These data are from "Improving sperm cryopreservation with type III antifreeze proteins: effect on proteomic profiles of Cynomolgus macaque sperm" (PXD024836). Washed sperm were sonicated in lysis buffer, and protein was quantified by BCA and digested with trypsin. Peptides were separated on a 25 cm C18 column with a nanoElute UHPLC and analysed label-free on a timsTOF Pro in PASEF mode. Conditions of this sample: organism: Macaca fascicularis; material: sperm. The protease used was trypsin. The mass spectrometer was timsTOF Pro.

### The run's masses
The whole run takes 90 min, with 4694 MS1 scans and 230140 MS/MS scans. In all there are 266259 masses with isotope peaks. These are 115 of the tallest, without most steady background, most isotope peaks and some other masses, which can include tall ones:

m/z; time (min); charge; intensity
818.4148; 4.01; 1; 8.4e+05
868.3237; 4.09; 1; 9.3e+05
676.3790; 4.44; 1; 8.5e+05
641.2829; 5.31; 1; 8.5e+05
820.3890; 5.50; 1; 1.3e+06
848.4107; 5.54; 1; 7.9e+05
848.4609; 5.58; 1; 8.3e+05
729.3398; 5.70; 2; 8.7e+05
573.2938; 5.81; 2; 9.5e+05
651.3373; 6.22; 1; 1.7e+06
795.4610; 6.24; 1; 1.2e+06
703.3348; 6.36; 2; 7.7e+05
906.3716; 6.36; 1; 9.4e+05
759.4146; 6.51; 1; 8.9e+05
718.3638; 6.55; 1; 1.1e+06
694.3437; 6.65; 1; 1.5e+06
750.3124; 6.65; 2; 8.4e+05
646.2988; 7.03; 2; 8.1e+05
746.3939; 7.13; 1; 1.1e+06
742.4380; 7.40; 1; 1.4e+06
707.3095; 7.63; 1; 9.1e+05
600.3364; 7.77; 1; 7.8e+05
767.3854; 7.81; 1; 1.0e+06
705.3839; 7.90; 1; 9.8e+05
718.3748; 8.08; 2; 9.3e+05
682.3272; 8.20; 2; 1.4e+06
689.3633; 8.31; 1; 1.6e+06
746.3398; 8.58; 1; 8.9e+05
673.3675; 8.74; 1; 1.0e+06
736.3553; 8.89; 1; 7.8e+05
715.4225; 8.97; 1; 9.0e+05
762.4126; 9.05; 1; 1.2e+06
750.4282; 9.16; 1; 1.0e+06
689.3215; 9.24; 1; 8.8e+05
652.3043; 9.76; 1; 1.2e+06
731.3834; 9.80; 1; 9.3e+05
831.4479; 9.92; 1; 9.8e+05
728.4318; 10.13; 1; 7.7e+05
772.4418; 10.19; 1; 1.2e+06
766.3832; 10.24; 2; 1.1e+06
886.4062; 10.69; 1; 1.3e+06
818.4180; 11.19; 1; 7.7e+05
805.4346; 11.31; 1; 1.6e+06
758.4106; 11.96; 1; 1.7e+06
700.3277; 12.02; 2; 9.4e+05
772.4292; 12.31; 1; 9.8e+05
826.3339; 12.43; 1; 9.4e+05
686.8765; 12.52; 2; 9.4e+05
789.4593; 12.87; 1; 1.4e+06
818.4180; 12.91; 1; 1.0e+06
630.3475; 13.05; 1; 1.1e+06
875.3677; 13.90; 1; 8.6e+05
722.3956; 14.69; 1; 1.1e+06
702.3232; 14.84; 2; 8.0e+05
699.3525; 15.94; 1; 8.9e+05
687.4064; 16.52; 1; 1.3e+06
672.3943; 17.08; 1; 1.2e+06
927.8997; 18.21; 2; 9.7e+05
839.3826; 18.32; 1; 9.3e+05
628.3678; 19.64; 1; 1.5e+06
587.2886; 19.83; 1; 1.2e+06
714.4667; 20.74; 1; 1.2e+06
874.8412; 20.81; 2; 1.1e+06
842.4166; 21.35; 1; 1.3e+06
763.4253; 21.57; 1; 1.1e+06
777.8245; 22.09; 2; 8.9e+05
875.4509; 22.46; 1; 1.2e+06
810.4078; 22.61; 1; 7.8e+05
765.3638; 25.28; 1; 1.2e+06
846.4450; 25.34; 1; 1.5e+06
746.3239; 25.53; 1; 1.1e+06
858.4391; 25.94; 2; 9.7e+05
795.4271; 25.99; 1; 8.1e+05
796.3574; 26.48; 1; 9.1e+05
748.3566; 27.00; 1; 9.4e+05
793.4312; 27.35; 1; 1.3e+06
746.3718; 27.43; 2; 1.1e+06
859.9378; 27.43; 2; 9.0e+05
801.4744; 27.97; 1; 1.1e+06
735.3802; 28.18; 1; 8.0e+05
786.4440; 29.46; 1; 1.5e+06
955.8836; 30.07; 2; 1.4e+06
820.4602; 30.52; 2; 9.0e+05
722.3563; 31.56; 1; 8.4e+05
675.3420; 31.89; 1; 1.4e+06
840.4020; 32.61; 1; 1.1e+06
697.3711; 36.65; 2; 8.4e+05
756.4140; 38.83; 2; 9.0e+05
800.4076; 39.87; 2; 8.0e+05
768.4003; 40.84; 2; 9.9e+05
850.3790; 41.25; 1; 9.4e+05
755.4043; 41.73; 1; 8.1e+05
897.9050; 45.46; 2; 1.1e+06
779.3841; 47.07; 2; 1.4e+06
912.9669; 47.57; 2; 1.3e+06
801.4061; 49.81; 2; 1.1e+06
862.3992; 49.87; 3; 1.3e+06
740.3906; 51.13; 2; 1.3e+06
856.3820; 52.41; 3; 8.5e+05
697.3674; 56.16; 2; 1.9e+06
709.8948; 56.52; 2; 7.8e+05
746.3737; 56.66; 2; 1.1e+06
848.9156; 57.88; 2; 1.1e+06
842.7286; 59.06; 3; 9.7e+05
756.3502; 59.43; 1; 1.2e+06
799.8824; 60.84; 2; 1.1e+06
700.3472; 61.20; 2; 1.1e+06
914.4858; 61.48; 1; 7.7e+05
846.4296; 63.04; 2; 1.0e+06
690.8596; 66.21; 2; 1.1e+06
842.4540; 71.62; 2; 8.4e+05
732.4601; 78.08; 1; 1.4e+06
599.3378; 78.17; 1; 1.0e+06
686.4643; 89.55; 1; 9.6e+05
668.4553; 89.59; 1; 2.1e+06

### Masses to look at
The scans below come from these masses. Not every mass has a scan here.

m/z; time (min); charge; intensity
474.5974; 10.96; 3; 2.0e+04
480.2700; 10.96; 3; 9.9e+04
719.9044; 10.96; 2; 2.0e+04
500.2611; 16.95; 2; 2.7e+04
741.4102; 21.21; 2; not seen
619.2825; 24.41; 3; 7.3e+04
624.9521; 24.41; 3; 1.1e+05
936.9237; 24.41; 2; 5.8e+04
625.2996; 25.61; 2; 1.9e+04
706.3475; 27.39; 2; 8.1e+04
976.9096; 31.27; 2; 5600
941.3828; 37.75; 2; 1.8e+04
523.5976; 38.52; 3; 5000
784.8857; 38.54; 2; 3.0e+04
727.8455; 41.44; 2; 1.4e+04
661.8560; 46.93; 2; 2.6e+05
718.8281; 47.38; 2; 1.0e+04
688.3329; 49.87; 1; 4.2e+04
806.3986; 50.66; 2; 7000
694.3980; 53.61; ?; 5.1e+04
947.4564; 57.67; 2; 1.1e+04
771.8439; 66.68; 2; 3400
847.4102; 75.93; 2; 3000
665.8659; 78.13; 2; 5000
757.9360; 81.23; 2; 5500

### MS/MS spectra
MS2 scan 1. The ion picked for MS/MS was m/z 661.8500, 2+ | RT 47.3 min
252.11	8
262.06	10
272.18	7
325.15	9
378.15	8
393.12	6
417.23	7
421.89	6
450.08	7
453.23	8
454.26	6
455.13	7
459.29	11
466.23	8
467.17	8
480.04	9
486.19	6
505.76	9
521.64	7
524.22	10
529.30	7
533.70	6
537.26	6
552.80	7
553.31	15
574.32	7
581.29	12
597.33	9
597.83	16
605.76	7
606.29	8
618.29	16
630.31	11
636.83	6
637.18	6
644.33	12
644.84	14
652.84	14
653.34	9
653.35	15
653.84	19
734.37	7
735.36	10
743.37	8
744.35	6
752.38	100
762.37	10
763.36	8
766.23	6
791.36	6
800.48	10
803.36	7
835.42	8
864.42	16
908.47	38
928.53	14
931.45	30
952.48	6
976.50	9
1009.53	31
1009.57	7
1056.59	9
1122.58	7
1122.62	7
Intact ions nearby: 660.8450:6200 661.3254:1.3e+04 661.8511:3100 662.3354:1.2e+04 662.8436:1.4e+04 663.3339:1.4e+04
Annotation:
- 618.29: b5-H2O
- 864.42: b7
- 653.35: prec-NH3^2
- 652.84: prec-H2O^2
- 928.53: y8
- 459.29: y4
- 800.48: y7
- 1056.59: y9
- 597.33: y10^2
- 574.32: y5
ID: EHQQLLDLAQK
P(correct): 0.99

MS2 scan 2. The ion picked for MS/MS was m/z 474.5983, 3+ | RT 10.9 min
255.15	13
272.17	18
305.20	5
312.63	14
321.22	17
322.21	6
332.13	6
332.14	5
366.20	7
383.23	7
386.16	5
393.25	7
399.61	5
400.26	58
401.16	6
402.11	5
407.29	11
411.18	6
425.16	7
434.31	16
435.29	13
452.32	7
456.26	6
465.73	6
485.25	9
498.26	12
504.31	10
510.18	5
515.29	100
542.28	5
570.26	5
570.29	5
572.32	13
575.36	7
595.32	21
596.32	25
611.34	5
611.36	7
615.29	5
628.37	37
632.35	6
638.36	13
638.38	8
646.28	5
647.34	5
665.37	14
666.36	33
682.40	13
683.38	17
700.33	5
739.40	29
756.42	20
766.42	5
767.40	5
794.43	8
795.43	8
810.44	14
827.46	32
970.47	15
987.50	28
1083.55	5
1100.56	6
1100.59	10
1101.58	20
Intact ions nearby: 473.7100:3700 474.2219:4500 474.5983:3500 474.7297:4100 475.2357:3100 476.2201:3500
Annotation: no assignments
ID: no confident match

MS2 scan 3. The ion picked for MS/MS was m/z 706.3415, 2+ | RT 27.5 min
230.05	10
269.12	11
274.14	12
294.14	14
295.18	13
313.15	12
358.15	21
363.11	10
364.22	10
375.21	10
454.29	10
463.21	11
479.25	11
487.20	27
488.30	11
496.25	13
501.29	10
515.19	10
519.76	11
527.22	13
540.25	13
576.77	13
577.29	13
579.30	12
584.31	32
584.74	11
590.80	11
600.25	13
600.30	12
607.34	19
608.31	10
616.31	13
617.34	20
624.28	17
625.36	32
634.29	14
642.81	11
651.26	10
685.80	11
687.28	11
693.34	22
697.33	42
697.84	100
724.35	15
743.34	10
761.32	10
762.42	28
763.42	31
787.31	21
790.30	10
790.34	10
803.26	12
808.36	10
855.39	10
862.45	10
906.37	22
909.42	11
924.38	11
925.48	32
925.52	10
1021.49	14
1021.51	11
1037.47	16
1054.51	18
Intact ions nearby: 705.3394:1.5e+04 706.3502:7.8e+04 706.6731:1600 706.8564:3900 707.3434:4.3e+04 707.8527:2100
Annotation:
- 697.84: prec-NH3^2
- 697.33: prec-H2O^2
- 925.48: y7
- 625.36: y5
- 584.31: y9^2
- 762.42: y6
- 487.20: b4
- 906.37: b7-H2O
- 358.15: b3
- 787.31: b6
- 607.34: y5-H2O
- 1054.51: y8
- 624.28: b10-H2O^2
- 1037.47: b8
- 488.30: y4
- 924.38: b7
ID: EDLEYHHLLDK
P(correct): 0.99

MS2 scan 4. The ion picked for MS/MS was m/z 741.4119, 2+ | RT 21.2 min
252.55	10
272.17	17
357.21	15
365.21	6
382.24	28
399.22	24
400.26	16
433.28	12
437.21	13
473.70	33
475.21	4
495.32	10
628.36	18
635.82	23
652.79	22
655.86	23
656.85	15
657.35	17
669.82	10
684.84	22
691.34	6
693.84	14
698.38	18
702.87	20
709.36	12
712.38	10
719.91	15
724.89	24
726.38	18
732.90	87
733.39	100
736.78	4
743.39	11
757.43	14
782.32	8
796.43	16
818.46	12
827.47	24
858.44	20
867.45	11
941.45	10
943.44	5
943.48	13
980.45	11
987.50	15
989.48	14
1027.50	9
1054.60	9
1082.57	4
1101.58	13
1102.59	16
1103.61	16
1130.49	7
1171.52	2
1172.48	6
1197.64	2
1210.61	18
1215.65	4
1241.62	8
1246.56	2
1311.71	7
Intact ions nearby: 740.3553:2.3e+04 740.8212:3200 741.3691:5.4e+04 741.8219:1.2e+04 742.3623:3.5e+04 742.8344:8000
Annotation:
- 733.39: prec-NH3^2 13C
- 732.90: prec-NH3^2
- 382.24: b3
- 827.47: y7
- 655.86: y11^2
- 726.38: b6
- 272.17: y2
- 400.26: y3
- 987.50: y8
- 357.21: int(IDK)
- 709.36: b6-NH3
- 495.32: b4
- 1082.57: b9
ID: K(+43.01)PLLC(+57.02)AQIDKPR
P(correct): 0.90

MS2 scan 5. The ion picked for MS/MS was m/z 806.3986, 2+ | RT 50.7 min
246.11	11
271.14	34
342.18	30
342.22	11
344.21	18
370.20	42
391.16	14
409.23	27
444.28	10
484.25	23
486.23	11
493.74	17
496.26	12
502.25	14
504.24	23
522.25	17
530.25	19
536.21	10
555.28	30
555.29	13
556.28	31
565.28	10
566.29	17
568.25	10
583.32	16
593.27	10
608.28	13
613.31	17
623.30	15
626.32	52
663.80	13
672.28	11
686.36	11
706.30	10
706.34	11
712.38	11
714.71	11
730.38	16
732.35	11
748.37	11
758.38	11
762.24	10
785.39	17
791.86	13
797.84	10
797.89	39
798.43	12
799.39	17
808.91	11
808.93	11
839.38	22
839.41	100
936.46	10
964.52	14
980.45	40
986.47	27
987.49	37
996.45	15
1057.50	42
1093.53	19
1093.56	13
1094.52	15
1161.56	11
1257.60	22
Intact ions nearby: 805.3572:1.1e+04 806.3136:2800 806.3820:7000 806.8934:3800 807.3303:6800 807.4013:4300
Annotation:
- 839.41: y7
- 626.32: b7
- 370.20: b4
- 1057.50: y9
- 797.89: prec-NH3^2
- 271.14: b3
- 986.47: y8
- 409.23: y3
- 484.25: b5
- 493.74: y8^2
- 613.31: y5
- 555.29: b6
ID: (+43.01)-GLGVNAAFPEGFHPR
P(correct): 0.90

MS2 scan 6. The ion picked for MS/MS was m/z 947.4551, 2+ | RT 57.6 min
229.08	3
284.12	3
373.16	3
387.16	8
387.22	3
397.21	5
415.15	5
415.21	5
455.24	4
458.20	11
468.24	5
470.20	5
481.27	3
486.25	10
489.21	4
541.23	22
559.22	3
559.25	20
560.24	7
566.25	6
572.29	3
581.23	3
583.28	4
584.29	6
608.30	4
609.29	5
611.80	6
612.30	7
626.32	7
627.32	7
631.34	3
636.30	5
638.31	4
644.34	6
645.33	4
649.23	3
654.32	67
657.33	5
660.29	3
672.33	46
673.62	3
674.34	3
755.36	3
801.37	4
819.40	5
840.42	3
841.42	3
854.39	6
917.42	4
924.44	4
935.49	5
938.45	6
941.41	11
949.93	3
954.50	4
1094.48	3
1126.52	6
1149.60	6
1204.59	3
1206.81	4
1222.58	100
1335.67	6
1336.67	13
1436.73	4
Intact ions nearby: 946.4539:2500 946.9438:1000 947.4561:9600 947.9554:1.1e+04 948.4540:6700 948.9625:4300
Annotation:
- 1222.58: y11
- 654.32: b6-H2O
- 672.33: b6
- 541.23: b5-H2O
- 559.25: b5
- 941.41: y8
- 458.20: b4
- 387.16: b3
- 612.30: y11^2 13C
- 611.80: y11^2
- 1335.67: y12
- 854.39: y7
- 938.45: prec-H2O^2
- 935.49: b9-H2O
- 1436.73: y13
- 638.31: y5
- 841.42: b8 13C
- 1204.59: y11-H2O
- 840.42: b8
ID: AWEATLPALSDTSQFEK
P(correct): 0.99

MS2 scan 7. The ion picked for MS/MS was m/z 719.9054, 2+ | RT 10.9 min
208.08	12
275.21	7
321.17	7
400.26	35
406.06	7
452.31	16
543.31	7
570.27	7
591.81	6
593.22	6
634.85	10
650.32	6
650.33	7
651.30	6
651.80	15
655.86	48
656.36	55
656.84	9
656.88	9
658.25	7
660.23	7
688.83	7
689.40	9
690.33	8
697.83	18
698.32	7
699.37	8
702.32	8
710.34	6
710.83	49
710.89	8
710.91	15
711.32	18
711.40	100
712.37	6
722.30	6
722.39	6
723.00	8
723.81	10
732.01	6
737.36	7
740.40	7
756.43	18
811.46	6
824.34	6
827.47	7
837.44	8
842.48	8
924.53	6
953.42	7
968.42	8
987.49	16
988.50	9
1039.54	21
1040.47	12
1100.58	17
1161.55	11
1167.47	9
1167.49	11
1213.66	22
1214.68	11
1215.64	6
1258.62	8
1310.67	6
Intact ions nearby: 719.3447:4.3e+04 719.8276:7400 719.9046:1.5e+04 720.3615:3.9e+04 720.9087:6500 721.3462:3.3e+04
Relative to scan 4, this peptide measures about 43.01 Da lighter. Recurring here: that scan's y3, y7, y8 and y11^2. Shifted by that mass: that scan's b4 to 452.31, b9 to 1039.54.
Annotation:
- 711.40: prec-NH3^2
- 656.36: y11^2 13C
- 655.86: y11^2
- 400.26: y3
- 1213.66: y10
- 1039.54: b9
- 756.43: y6
- 1100.58: y9
- 452.31: b4
- 987.49: y8
- 710.91: prec-H2O^2
- 827.47: y7
- 924.53: b8
- 811.46: b7
ID: KPLLC(+57.02)AQIDKPR
P(correct): 0.99

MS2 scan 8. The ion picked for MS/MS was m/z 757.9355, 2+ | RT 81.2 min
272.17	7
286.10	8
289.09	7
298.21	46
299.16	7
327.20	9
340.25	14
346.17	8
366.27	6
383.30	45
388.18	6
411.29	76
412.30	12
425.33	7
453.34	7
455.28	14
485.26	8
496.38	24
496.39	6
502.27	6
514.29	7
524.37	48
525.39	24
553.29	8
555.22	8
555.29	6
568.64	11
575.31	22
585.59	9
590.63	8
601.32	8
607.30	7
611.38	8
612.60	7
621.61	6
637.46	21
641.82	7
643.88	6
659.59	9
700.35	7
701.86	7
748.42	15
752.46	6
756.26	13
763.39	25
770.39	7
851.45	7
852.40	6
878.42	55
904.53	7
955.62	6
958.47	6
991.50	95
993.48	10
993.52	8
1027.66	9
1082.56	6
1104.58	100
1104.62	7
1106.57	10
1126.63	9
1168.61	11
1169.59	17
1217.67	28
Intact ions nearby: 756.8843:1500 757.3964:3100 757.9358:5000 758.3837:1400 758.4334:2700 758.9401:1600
Annotation:
- 1104.58: y9
- 991.50: y8
- 411.29: b4
- 878.42: y7
- 524.37: b5
- 298.21: b3
- 383.30: a4
- 1217.67: y10
- 763.39: y6
- 496.38: a5
- 575.31: y4
- 637.46: b6
- 340.25: int(LLL)
- 455.28: int(LLLD)
- 1126.63: b10
- 453.34: int(LLLL)
ID: LALLLLDSTWLEK
P(correct): 0.99

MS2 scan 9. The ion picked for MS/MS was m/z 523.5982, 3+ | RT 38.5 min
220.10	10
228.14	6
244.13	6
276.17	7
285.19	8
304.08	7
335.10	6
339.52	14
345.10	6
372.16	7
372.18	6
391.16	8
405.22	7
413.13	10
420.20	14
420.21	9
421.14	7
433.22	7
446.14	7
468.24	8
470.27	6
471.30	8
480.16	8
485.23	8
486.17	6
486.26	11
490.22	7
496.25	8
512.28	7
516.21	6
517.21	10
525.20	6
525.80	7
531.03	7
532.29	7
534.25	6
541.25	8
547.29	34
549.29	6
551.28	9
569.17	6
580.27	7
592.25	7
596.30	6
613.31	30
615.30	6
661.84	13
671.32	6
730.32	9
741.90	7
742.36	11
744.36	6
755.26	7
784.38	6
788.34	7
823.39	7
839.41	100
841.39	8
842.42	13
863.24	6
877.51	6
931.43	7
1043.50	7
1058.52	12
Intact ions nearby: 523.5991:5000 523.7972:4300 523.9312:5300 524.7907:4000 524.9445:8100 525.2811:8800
Relative to scan 5, the neutral mass is about 43.01 Da lighter. Shared peaks include scan 5's y5 and y7. Moved by the same mass: scan 5's b6 to 512.28.
Annotation:
- 839.41: y7
- 613.31: y5
- 420.20: y7^2
- 742.36: y6
- 485.23: y8-NH3^2
- 512.28: b6
- 596.30: y5-NH3
ID: GLGVNAAFPEGFHPR
P(correct): 0.90

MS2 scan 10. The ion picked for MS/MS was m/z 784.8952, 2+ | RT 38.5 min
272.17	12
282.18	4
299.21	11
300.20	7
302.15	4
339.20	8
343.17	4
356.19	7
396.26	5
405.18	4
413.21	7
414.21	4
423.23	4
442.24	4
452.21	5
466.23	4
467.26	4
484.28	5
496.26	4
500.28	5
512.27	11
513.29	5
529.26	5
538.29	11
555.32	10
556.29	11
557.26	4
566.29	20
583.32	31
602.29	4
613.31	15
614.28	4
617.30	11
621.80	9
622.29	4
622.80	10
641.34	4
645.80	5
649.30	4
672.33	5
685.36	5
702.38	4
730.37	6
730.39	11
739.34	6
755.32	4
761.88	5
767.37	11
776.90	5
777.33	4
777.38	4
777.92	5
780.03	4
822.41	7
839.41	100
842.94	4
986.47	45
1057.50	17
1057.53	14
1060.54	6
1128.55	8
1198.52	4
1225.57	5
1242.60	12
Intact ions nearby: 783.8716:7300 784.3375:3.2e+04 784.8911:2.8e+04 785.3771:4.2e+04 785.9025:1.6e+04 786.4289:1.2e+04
Same neutral mass as scan 9, in a different charge state and at about the same time. Recurring here: that scan's b6, y5 and y7.
Annotation:
- 839.41: y7
- 986.47: y8
- 583.32: b7
- 566.29: b7-NH3
- 613.31: y5
- 1057.53: y9
- 272.17: y2
- 1242.60: y11
- 512.27: b6
- 556.29: y4
- 730.39: b8
- 555.32: a7
- 621.80: y11^2
- 1128.55: y10
- 484.28: a6
- 529.26: y9^2
- 1225.57: y11-NH3
- 423.23: b5-H2O
ID: GLGVNAAFPEGFHPR
P(correct): 0.99

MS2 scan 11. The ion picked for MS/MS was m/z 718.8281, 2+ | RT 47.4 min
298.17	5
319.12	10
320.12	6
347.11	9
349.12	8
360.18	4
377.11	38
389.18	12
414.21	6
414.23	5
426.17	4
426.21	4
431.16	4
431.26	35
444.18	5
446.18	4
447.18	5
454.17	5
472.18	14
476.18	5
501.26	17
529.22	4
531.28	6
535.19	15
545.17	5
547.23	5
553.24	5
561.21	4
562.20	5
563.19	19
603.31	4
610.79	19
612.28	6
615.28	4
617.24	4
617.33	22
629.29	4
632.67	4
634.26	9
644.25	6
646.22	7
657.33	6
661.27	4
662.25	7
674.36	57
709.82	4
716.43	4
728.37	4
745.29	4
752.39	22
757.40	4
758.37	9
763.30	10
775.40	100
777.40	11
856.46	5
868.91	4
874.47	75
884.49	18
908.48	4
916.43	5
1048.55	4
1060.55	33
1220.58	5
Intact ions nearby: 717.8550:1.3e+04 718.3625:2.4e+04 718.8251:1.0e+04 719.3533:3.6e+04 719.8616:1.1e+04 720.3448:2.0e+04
Annotation:
- 775.40: y7
- 874.47: y8
- 674.36: y6
- 377.11: b3
- 431.26: y4
- 1060.55: y9
- 617.33: y5
- 563.19: b4
- 610.79: y10^2
- 535.19: a4
- 763.30: b6
- 758.37: y7-NH3
- 634.26: a5
- 349.12: a3
- 662.25: b5
- 657.33: y6-NH3
- 644.25: b5-H2O
- 856.46: y8-H2O
- 414.23: y4-NH3
- 547.23: int(C(+57.02)WVT)
- 1220.58: y10
- 545.17: b4-H2O
- 446.18: int(C(+57.02)WV)
- 757.40: y7-H2O
- 709.82: prec-H2O^2
- 745.29: b6-H2O
ID: TDC(+57.02)WVTGWGNIK
P(correct): 0.99

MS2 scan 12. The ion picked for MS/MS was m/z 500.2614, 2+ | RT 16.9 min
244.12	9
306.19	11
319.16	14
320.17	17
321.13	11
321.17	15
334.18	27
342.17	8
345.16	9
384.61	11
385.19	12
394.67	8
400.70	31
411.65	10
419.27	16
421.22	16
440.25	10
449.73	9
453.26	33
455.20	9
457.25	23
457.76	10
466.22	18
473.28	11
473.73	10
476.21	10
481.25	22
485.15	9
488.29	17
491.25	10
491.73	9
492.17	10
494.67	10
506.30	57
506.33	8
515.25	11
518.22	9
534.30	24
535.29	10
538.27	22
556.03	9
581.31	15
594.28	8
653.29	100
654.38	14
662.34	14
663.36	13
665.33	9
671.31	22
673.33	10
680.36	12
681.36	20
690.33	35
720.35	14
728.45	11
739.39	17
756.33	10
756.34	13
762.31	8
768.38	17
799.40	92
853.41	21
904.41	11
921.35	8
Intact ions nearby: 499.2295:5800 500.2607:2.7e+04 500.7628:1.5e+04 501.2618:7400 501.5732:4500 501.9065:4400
Annotation:
- 799.40: y7
- 506.30: a5
- 334.18: int(LHT(-18.01))
- 534.30: b5
- 481.25: int(HT(-18.01)LF)
- 853.41: b8
- 681.36: b6
- 466.22: y4
- 320.17: b3-H2O
- 421.22: b4
- 662.34: y6
- 663.36: b6-H2O
- 491.25: prec-H2O^2
- 244.12: y2-H2O
ID: SLHT(-18.01)LFGDK
P(correct): 0.65
Also possible: S(-18.01)LHTLFGDK (confidence 0.20)

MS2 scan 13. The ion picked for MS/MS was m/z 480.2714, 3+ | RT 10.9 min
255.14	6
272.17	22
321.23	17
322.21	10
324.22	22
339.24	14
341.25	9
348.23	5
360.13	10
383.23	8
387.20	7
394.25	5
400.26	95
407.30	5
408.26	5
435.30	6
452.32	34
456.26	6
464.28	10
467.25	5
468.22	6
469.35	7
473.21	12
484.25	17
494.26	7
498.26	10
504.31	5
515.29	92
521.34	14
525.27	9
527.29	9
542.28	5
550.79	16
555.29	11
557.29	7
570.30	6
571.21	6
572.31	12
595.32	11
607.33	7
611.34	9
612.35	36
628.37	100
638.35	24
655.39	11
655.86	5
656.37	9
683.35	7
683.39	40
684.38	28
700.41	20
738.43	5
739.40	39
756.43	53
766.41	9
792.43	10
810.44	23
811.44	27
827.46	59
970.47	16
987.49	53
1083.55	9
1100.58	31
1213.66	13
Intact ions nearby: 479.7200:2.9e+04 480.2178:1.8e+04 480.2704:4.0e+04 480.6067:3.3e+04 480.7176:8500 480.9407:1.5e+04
The same neutral mass as scan 7, in a different charge state and at about the same time. Shared peaks include that scan's b7, y3, y6, y7, y8, y9, y10 and y11^2.
Annotation:
- 628.37: y5
- 400.26: y3
- 515.29: y4
- 827.46: y7
- 756.43: y6
- 987.49: y8
- 683.39: b6
- 739.40: y6-NH3
- 612.35: b5
- 452.32: b4
- 1100.58: y9
- 811.44: b7
- 810.44: y7-NH3
- 324.22: int(PLL)
- 272.17: y2
- 484.25: int(PLLC(+57.02))
- 321.23: b3-H2O
- 970.47: y8-NH3
- 550.79: y9^2
- 339.24: b3
- 1213.66: y10
- 473.21: int(LC(+57.02)AQ)
- 555.29: int(PLLC(+57.02)A)
- 655.39: a6
- 595.32: b5-NH3
- 498.26: y4-NH3
- 360.13: int(C(+57.02)AQ)
- 322.21: b3-NH3
- 611.34: y5-NH3
- 1083.55: y9-NH3
- 383.23: y3-NH3
- 387.20: int(LLC(+57.02))
- 494.26: y8^2
- 683.35: int(PLLC(+57.02)AQ)
- 607.33: y10^2
- 435.30: b4-NH3
- 255.14: y2-NH3
- 738.43: y6-H2O
- 655.86: y11^2
- 542.28: y9-NH3^2
ID: KPLLC(+57.02)AQIDKPR
P(correct): 0.99

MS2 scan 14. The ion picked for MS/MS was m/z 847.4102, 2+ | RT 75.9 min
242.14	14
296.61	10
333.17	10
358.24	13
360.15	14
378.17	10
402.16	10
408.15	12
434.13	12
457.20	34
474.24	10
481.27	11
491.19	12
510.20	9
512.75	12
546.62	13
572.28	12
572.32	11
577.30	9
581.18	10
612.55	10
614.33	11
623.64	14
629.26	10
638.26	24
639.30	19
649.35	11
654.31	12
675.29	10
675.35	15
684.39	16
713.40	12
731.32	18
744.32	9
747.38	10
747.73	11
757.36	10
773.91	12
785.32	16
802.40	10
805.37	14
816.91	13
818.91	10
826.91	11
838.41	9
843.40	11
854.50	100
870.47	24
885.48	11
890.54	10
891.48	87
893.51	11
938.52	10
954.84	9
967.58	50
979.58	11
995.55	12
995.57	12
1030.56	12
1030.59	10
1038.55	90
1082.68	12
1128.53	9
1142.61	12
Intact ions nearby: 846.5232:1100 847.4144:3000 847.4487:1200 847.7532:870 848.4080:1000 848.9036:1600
Annotation:
- 1038.55: y8
- 891.48: y7
- 638.26: b5-H2O
- 785.32: b6-H2O
- 491.19: b4-H2O
- 408.15: b3
- 378.17: int(ETF)
- 838.41: prec-H2O^2
ID: FMETFFPDFIK(+43.01)TK
P(correct): 0.35
Also possible: FMETFFPDFIKTK(+43.01) (confidence 0.05)

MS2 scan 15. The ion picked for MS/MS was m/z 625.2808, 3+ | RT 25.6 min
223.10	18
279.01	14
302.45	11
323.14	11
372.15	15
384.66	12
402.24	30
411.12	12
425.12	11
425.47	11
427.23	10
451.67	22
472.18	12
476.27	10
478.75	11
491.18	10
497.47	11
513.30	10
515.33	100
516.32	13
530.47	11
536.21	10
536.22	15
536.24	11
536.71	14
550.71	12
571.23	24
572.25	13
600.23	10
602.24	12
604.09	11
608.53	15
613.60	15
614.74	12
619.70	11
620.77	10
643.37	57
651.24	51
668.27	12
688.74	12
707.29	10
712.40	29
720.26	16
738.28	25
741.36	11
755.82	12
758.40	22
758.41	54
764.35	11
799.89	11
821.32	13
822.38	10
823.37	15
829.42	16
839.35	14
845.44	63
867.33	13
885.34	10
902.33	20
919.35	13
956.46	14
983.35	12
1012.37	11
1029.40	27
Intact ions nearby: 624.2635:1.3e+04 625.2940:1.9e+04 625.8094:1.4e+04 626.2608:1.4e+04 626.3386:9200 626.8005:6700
Annotation:
- 515.33: y4
- 845.44: y7
- 758.41: y6
- 651.24: int(PHDWD)
- 402.24: y3
- 1029.40: b8
- 223.10: a2
- 536.22: int(PHDW)
- 956.46: y8-NH3
- 384.66: b6-H2O^2
- 1012.37: b8-NH3
- 600.23: b5
ID: YSPHDWDQSN(+0.98)QLQVR
P(correct): 0.85

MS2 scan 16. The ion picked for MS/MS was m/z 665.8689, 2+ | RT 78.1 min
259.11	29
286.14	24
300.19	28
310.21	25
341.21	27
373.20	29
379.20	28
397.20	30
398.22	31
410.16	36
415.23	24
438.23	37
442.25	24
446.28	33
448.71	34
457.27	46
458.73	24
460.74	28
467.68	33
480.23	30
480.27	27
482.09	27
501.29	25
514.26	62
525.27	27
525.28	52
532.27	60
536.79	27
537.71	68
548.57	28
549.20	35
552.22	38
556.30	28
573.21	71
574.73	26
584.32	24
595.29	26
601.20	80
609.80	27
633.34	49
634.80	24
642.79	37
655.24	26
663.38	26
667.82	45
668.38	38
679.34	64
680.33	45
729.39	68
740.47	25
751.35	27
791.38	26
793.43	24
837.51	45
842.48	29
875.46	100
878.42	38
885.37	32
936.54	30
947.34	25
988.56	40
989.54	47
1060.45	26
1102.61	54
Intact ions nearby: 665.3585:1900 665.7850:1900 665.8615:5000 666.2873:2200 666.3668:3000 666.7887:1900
Annotation:
- 875.46: b8
- 679.34: b6
- 988.56: b9
- 415.23: b4
ID: FPGITYPVLIPN
P(correct): 0.30

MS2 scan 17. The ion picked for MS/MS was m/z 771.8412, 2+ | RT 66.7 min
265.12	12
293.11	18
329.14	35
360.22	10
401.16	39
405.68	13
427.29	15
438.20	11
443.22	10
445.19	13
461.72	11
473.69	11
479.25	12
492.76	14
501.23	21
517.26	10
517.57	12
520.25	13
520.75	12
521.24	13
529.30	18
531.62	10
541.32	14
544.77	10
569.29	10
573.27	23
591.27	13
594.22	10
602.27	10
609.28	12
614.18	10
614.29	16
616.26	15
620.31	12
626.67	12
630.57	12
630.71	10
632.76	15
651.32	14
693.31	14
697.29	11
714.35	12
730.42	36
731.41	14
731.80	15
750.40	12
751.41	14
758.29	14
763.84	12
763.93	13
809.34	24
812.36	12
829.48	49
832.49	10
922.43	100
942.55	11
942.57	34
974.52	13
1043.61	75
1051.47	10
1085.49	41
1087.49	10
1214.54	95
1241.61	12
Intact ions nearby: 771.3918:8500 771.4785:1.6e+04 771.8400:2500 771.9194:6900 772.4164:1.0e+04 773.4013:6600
Annotation:
- 922.43: b8
- 1214.54: b10
- 1085.49: b9
- 329.14: y2
- 809.34: b7
- 461.72: b8^2
- 443.22: int(PPTF)
ID: HPPTFDNLYEYF
P(correct): 0.50

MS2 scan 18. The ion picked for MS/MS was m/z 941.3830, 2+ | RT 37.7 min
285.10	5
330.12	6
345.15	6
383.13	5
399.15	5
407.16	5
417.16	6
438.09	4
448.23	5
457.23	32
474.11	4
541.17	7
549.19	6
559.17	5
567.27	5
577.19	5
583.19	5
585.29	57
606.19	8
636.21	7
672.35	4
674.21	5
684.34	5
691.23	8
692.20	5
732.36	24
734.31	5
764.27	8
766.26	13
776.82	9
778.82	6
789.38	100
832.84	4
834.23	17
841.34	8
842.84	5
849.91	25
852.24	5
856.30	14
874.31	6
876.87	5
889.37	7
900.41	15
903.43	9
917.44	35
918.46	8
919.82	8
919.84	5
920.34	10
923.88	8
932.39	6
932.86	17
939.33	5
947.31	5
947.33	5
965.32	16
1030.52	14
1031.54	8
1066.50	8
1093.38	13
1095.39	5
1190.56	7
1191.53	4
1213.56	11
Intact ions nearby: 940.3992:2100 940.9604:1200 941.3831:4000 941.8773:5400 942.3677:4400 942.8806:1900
Annotation:
- 789.38: y7
- 585.29: y5
- 917.44: y8
- 457.23: y4
- 732.36: y6
- 932.86: prec-NH3^2
- 834.23: b7-H2O
- 965.32: b8
- 900.41: y8-NH3
- 1030.52: y9
- 1093.38: b9
- 776.82: y13^2
- 841.34: y14^2
- 1190.56: y10
- 330.12: b3
- 932.39: prec-H2O^2
- 417.16: b4
- 674.21: b6-H2O
- 852.24: b7
- 876.87: y15^2
- 559.17: b5-H2O
- 947.33: b8-H2O
- 577.19: b5
- 399.15: b4-H2O
- 832.84: y14-NH3^2
ID: EAESC(+57.02)DC(+57.02)LQGFQLTHS
P(correct): 0.99

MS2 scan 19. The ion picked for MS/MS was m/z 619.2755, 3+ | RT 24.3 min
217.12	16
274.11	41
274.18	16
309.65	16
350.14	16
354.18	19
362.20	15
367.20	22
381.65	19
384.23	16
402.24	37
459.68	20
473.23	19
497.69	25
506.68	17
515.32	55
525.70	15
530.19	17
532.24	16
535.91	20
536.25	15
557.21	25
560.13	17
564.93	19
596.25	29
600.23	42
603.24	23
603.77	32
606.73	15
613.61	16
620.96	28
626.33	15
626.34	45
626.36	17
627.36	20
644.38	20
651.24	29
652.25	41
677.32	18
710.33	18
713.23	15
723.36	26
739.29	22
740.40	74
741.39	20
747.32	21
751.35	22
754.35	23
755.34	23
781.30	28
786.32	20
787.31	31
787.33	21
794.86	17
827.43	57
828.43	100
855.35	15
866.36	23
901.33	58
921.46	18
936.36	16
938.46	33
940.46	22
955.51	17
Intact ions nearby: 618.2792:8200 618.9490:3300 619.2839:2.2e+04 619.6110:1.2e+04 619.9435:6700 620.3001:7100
Annotation:
- 740.40: y6
- 901.33: b7
- 827.43: y7
- 515.32: y4
- 600.23: b5
- 402.24: y3
- 938.46: y8-NH3
- 651.24: int(PHDWD)
- 723.36: y6-NH3
- 787.33: b6 13C
- 786.32: b6
- 535.91: y13^3
- 564.93: y14^3
- 677.32: y11-H2O^2
- 794.86: y13-NH3^2
- 955.51: y8
- 626.36: y5
- 506.68: b8-NH3^2
- 274.18: y2
- 613.61: prec-NH3^3
- 384.23: y3-H2O
- 606.73: b10-H2O^2
- 362.20: y6-NH3^2
ID: YSPHDWDQSNQ(-17.03)LQVR
P(correct): 0.45
Also possible: YSPHDWDQSN(-17.03)QLQVR (confidence 0.30)

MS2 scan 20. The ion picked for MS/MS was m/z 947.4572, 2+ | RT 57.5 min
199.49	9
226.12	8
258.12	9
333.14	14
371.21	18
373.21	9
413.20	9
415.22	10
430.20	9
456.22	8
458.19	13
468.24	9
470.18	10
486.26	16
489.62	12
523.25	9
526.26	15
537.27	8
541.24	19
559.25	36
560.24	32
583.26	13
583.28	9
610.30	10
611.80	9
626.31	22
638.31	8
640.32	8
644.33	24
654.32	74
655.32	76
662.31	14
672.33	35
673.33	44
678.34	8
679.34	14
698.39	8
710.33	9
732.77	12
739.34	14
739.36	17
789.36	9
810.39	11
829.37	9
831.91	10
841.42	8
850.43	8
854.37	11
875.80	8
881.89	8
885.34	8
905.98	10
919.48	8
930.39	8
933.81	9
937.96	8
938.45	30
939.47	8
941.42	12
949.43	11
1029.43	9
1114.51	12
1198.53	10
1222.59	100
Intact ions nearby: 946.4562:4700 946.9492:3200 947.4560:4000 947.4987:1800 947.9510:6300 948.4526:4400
Same precursor as scan 6 and at about the same time. The peaks in common include scan 6's b4, b5, b6, y5, y7, y8, y11 and y11^2.
Annotation:
- 1222.59: y11
- 654.32: b6-H2O
- 559.25: b5
- 672.33: b6
- 938.45: prec-H2O^2
- 644.33: a6
- 541.24: b5-H2O
- 739.36: y6
- 458.19: b4
- 941.42: y8
- 854.37: y7
- 810.39: y15-NH3^2
- 415.22: int(EATL)
- 258.12: b2
- 611.80: y11^2
- 638.31: y5
ID: AWEATLPALSDTSQFEK
P(correct): 0.90

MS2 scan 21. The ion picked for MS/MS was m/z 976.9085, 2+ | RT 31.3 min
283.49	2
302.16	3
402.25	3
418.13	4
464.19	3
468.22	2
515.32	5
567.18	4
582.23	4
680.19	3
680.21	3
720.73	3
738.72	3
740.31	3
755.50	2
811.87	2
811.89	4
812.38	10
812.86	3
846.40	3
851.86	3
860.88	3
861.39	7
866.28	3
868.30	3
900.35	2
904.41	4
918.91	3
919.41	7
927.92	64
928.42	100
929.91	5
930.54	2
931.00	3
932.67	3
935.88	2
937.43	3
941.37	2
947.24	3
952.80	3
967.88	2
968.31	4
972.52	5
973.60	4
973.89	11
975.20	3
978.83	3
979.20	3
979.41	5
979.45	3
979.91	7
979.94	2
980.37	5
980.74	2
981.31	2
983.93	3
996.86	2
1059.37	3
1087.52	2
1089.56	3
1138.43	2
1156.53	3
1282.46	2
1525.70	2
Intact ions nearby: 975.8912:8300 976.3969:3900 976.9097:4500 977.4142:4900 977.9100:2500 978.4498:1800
Annotation:
- 928.42: prec-H3PO4^2 13C
- 927.92: prec-H3PO4^2
- 972.52: y8
- 515.32: y4
- 811.89: y13^2
- 582.23: b5-H3PO4
- 402.25: y3
- 866.28: b6
- 846.40: y14-H3PO4^2
- 680.21: b5
- 981.31: b7
- 1525.70: y12
ID: YS(+79.97)PHDWDQSNQLQVR
P(correct): 0.65

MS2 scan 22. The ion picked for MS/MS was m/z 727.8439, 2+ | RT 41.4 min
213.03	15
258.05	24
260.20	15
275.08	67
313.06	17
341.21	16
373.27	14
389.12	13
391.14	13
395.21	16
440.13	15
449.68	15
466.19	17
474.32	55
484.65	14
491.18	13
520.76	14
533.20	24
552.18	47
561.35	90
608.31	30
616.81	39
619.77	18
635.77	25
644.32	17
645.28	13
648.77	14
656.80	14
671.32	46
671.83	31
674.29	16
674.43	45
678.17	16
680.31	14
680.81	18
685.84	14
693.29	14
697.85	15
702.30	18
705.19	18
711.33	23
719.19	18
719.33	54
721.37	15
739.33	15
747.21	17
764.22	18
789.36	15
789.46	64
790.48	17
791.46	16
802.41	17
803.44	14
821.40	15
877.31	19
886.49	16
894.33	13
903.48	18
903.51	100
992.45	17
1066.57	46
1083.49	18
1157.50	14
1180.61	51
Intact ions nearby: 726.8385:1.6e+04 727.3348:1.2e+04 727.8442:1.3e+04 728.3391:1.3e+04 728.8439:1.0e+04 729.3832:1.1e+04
Annotation:
- 903.51: y8
- 561.35: y5
- 275.08: b2
- 789.46: y7
- 474.32: y4
- 719.33: prec-NH3^2
- 1180.61: y10
- 552.18: b4
- 1066.57: y9
- 674.43: y6
- 258.05: b2-NH3
- 877.31: b7-NH3
- 764.22: b6-NH3
- 886.49: y8-NH3
- 260.20: y2
- 373.27: y3
- 894.33: b7
- 389.12: b3
ID: NC(+57.02)NYNDISTLLK
P(correct): 0.99

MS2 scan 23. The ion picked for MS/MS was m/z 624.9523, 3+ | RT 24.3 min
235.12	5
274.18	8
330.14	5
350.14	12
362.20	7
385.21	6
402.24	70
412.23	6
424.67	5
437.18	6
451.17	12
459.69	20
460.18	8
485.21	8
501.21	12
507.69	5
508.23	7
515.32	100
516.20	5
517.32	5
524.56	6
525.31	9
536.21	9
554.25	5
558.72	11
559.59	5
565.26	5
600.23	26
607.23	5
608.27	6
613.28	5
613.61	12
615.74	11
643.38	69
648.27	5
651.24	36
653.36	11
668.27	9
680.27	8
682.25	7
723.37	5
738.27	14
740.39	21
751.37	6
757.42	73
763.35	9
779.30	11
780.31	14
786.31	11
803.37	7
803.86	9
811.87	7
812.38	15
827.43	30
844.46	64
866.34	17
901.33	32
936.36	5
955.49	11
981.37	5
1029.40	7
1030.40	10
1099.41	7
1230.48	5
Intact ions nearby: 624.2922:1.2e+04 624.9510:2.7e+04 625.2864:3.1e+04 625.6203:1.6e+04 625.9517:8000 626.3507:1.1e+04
Relative to scan 15, the neutral mass is about 0.99 Da lighter. Recurring here: scan 15's b5, b8, y3 and y4. Shifted by that mass: that scan's y6 to 757.42, y7 to 844.46.
Annotation:
- 515.32: y4
- 757.42: y6
- 402.24: y3
- 643.38: y5
- 844.46: y7
- 651.24: int(PHDWD)
- 901.33: b7
- 827.43: y7-NH3
- 600.23: b5
- 740.39: y6-NH3
- 451.17: b7^2
- 350.14: int(PHD)
- 615.74: b10^2
- 558.72: b9^2
- 955.49: y8-NH3
- 786.31: b6
- 779.30: int(PHDWDQ)
- 763.35: y12^2
- 485.21: b4
- 274.18: y2
- 803.37: y13-NH3^2
- 811.87: y13^2
- 1029.40: b8
- 1099.41: b9-NH3
- 385.21: y3-NH3
- 607.23: b10-NH3^2
- 330.14: b3-H2O
- 1230.48: b10
ID: YSPHDWDQSNQLQVR
P(correct): 0.99

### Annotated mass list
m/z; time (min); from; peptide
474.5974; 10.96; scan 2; unassigned
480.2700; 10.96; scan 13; KPLLC(+57.02)AQIDKPR
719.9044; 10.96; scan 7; KPLLC(+57.02)AQIDKPR
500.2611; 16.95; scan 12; SLHT(-18.01)LFGDK (site uncertain)
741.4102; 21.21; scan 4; K(+43.01)PLLC(+57.02)AQIDKPR
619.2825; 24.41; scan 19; YSPHDWDQSNQ(-17.03)LQVR (only a guess)
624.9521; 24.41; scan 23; YSPHDWDQSNQLQVR
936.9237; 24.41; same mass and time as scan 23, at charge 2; YSPHDWDQSNQLQVR
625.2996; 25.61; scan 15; YSPHDWDQSN(+0.98)QLQVR
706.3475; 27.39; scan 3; EDLEYHHLLDK
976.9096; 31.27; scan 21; YS(+79.97)PHDWDQSNQLQVR (uncertain)
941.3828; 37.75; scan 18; EAESC(+57.02)DC(+57.02)LQGFQLTHS
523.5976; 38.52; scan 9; GLGVNAAFPEGFHPR
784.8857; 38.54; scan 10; GLGVNAAFPEGFHPR
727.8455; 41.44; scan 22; NC(+57.02)NYNDISTLLK
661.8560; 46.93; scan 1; EHQQLLDLAQK
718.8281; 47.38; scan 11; TDC(+57.02)WVTGWGNIK
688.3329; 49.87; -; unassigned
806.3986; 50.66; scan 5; (+43.01)-GLGVNAAFPEGFHPR
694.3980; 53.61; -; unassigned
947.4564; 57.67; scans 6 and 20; AWEATLPALSDTSQFEK
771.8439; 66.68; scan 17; HPPTFDNLYEYF (uncertain)
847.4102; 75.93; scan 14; FMETFFPDFIK(+43.01)TK (only a guess)
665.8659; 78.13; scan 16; FPGITYPVLIPN (only a guess)
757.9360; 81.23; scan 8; LALLLLDSTWLEK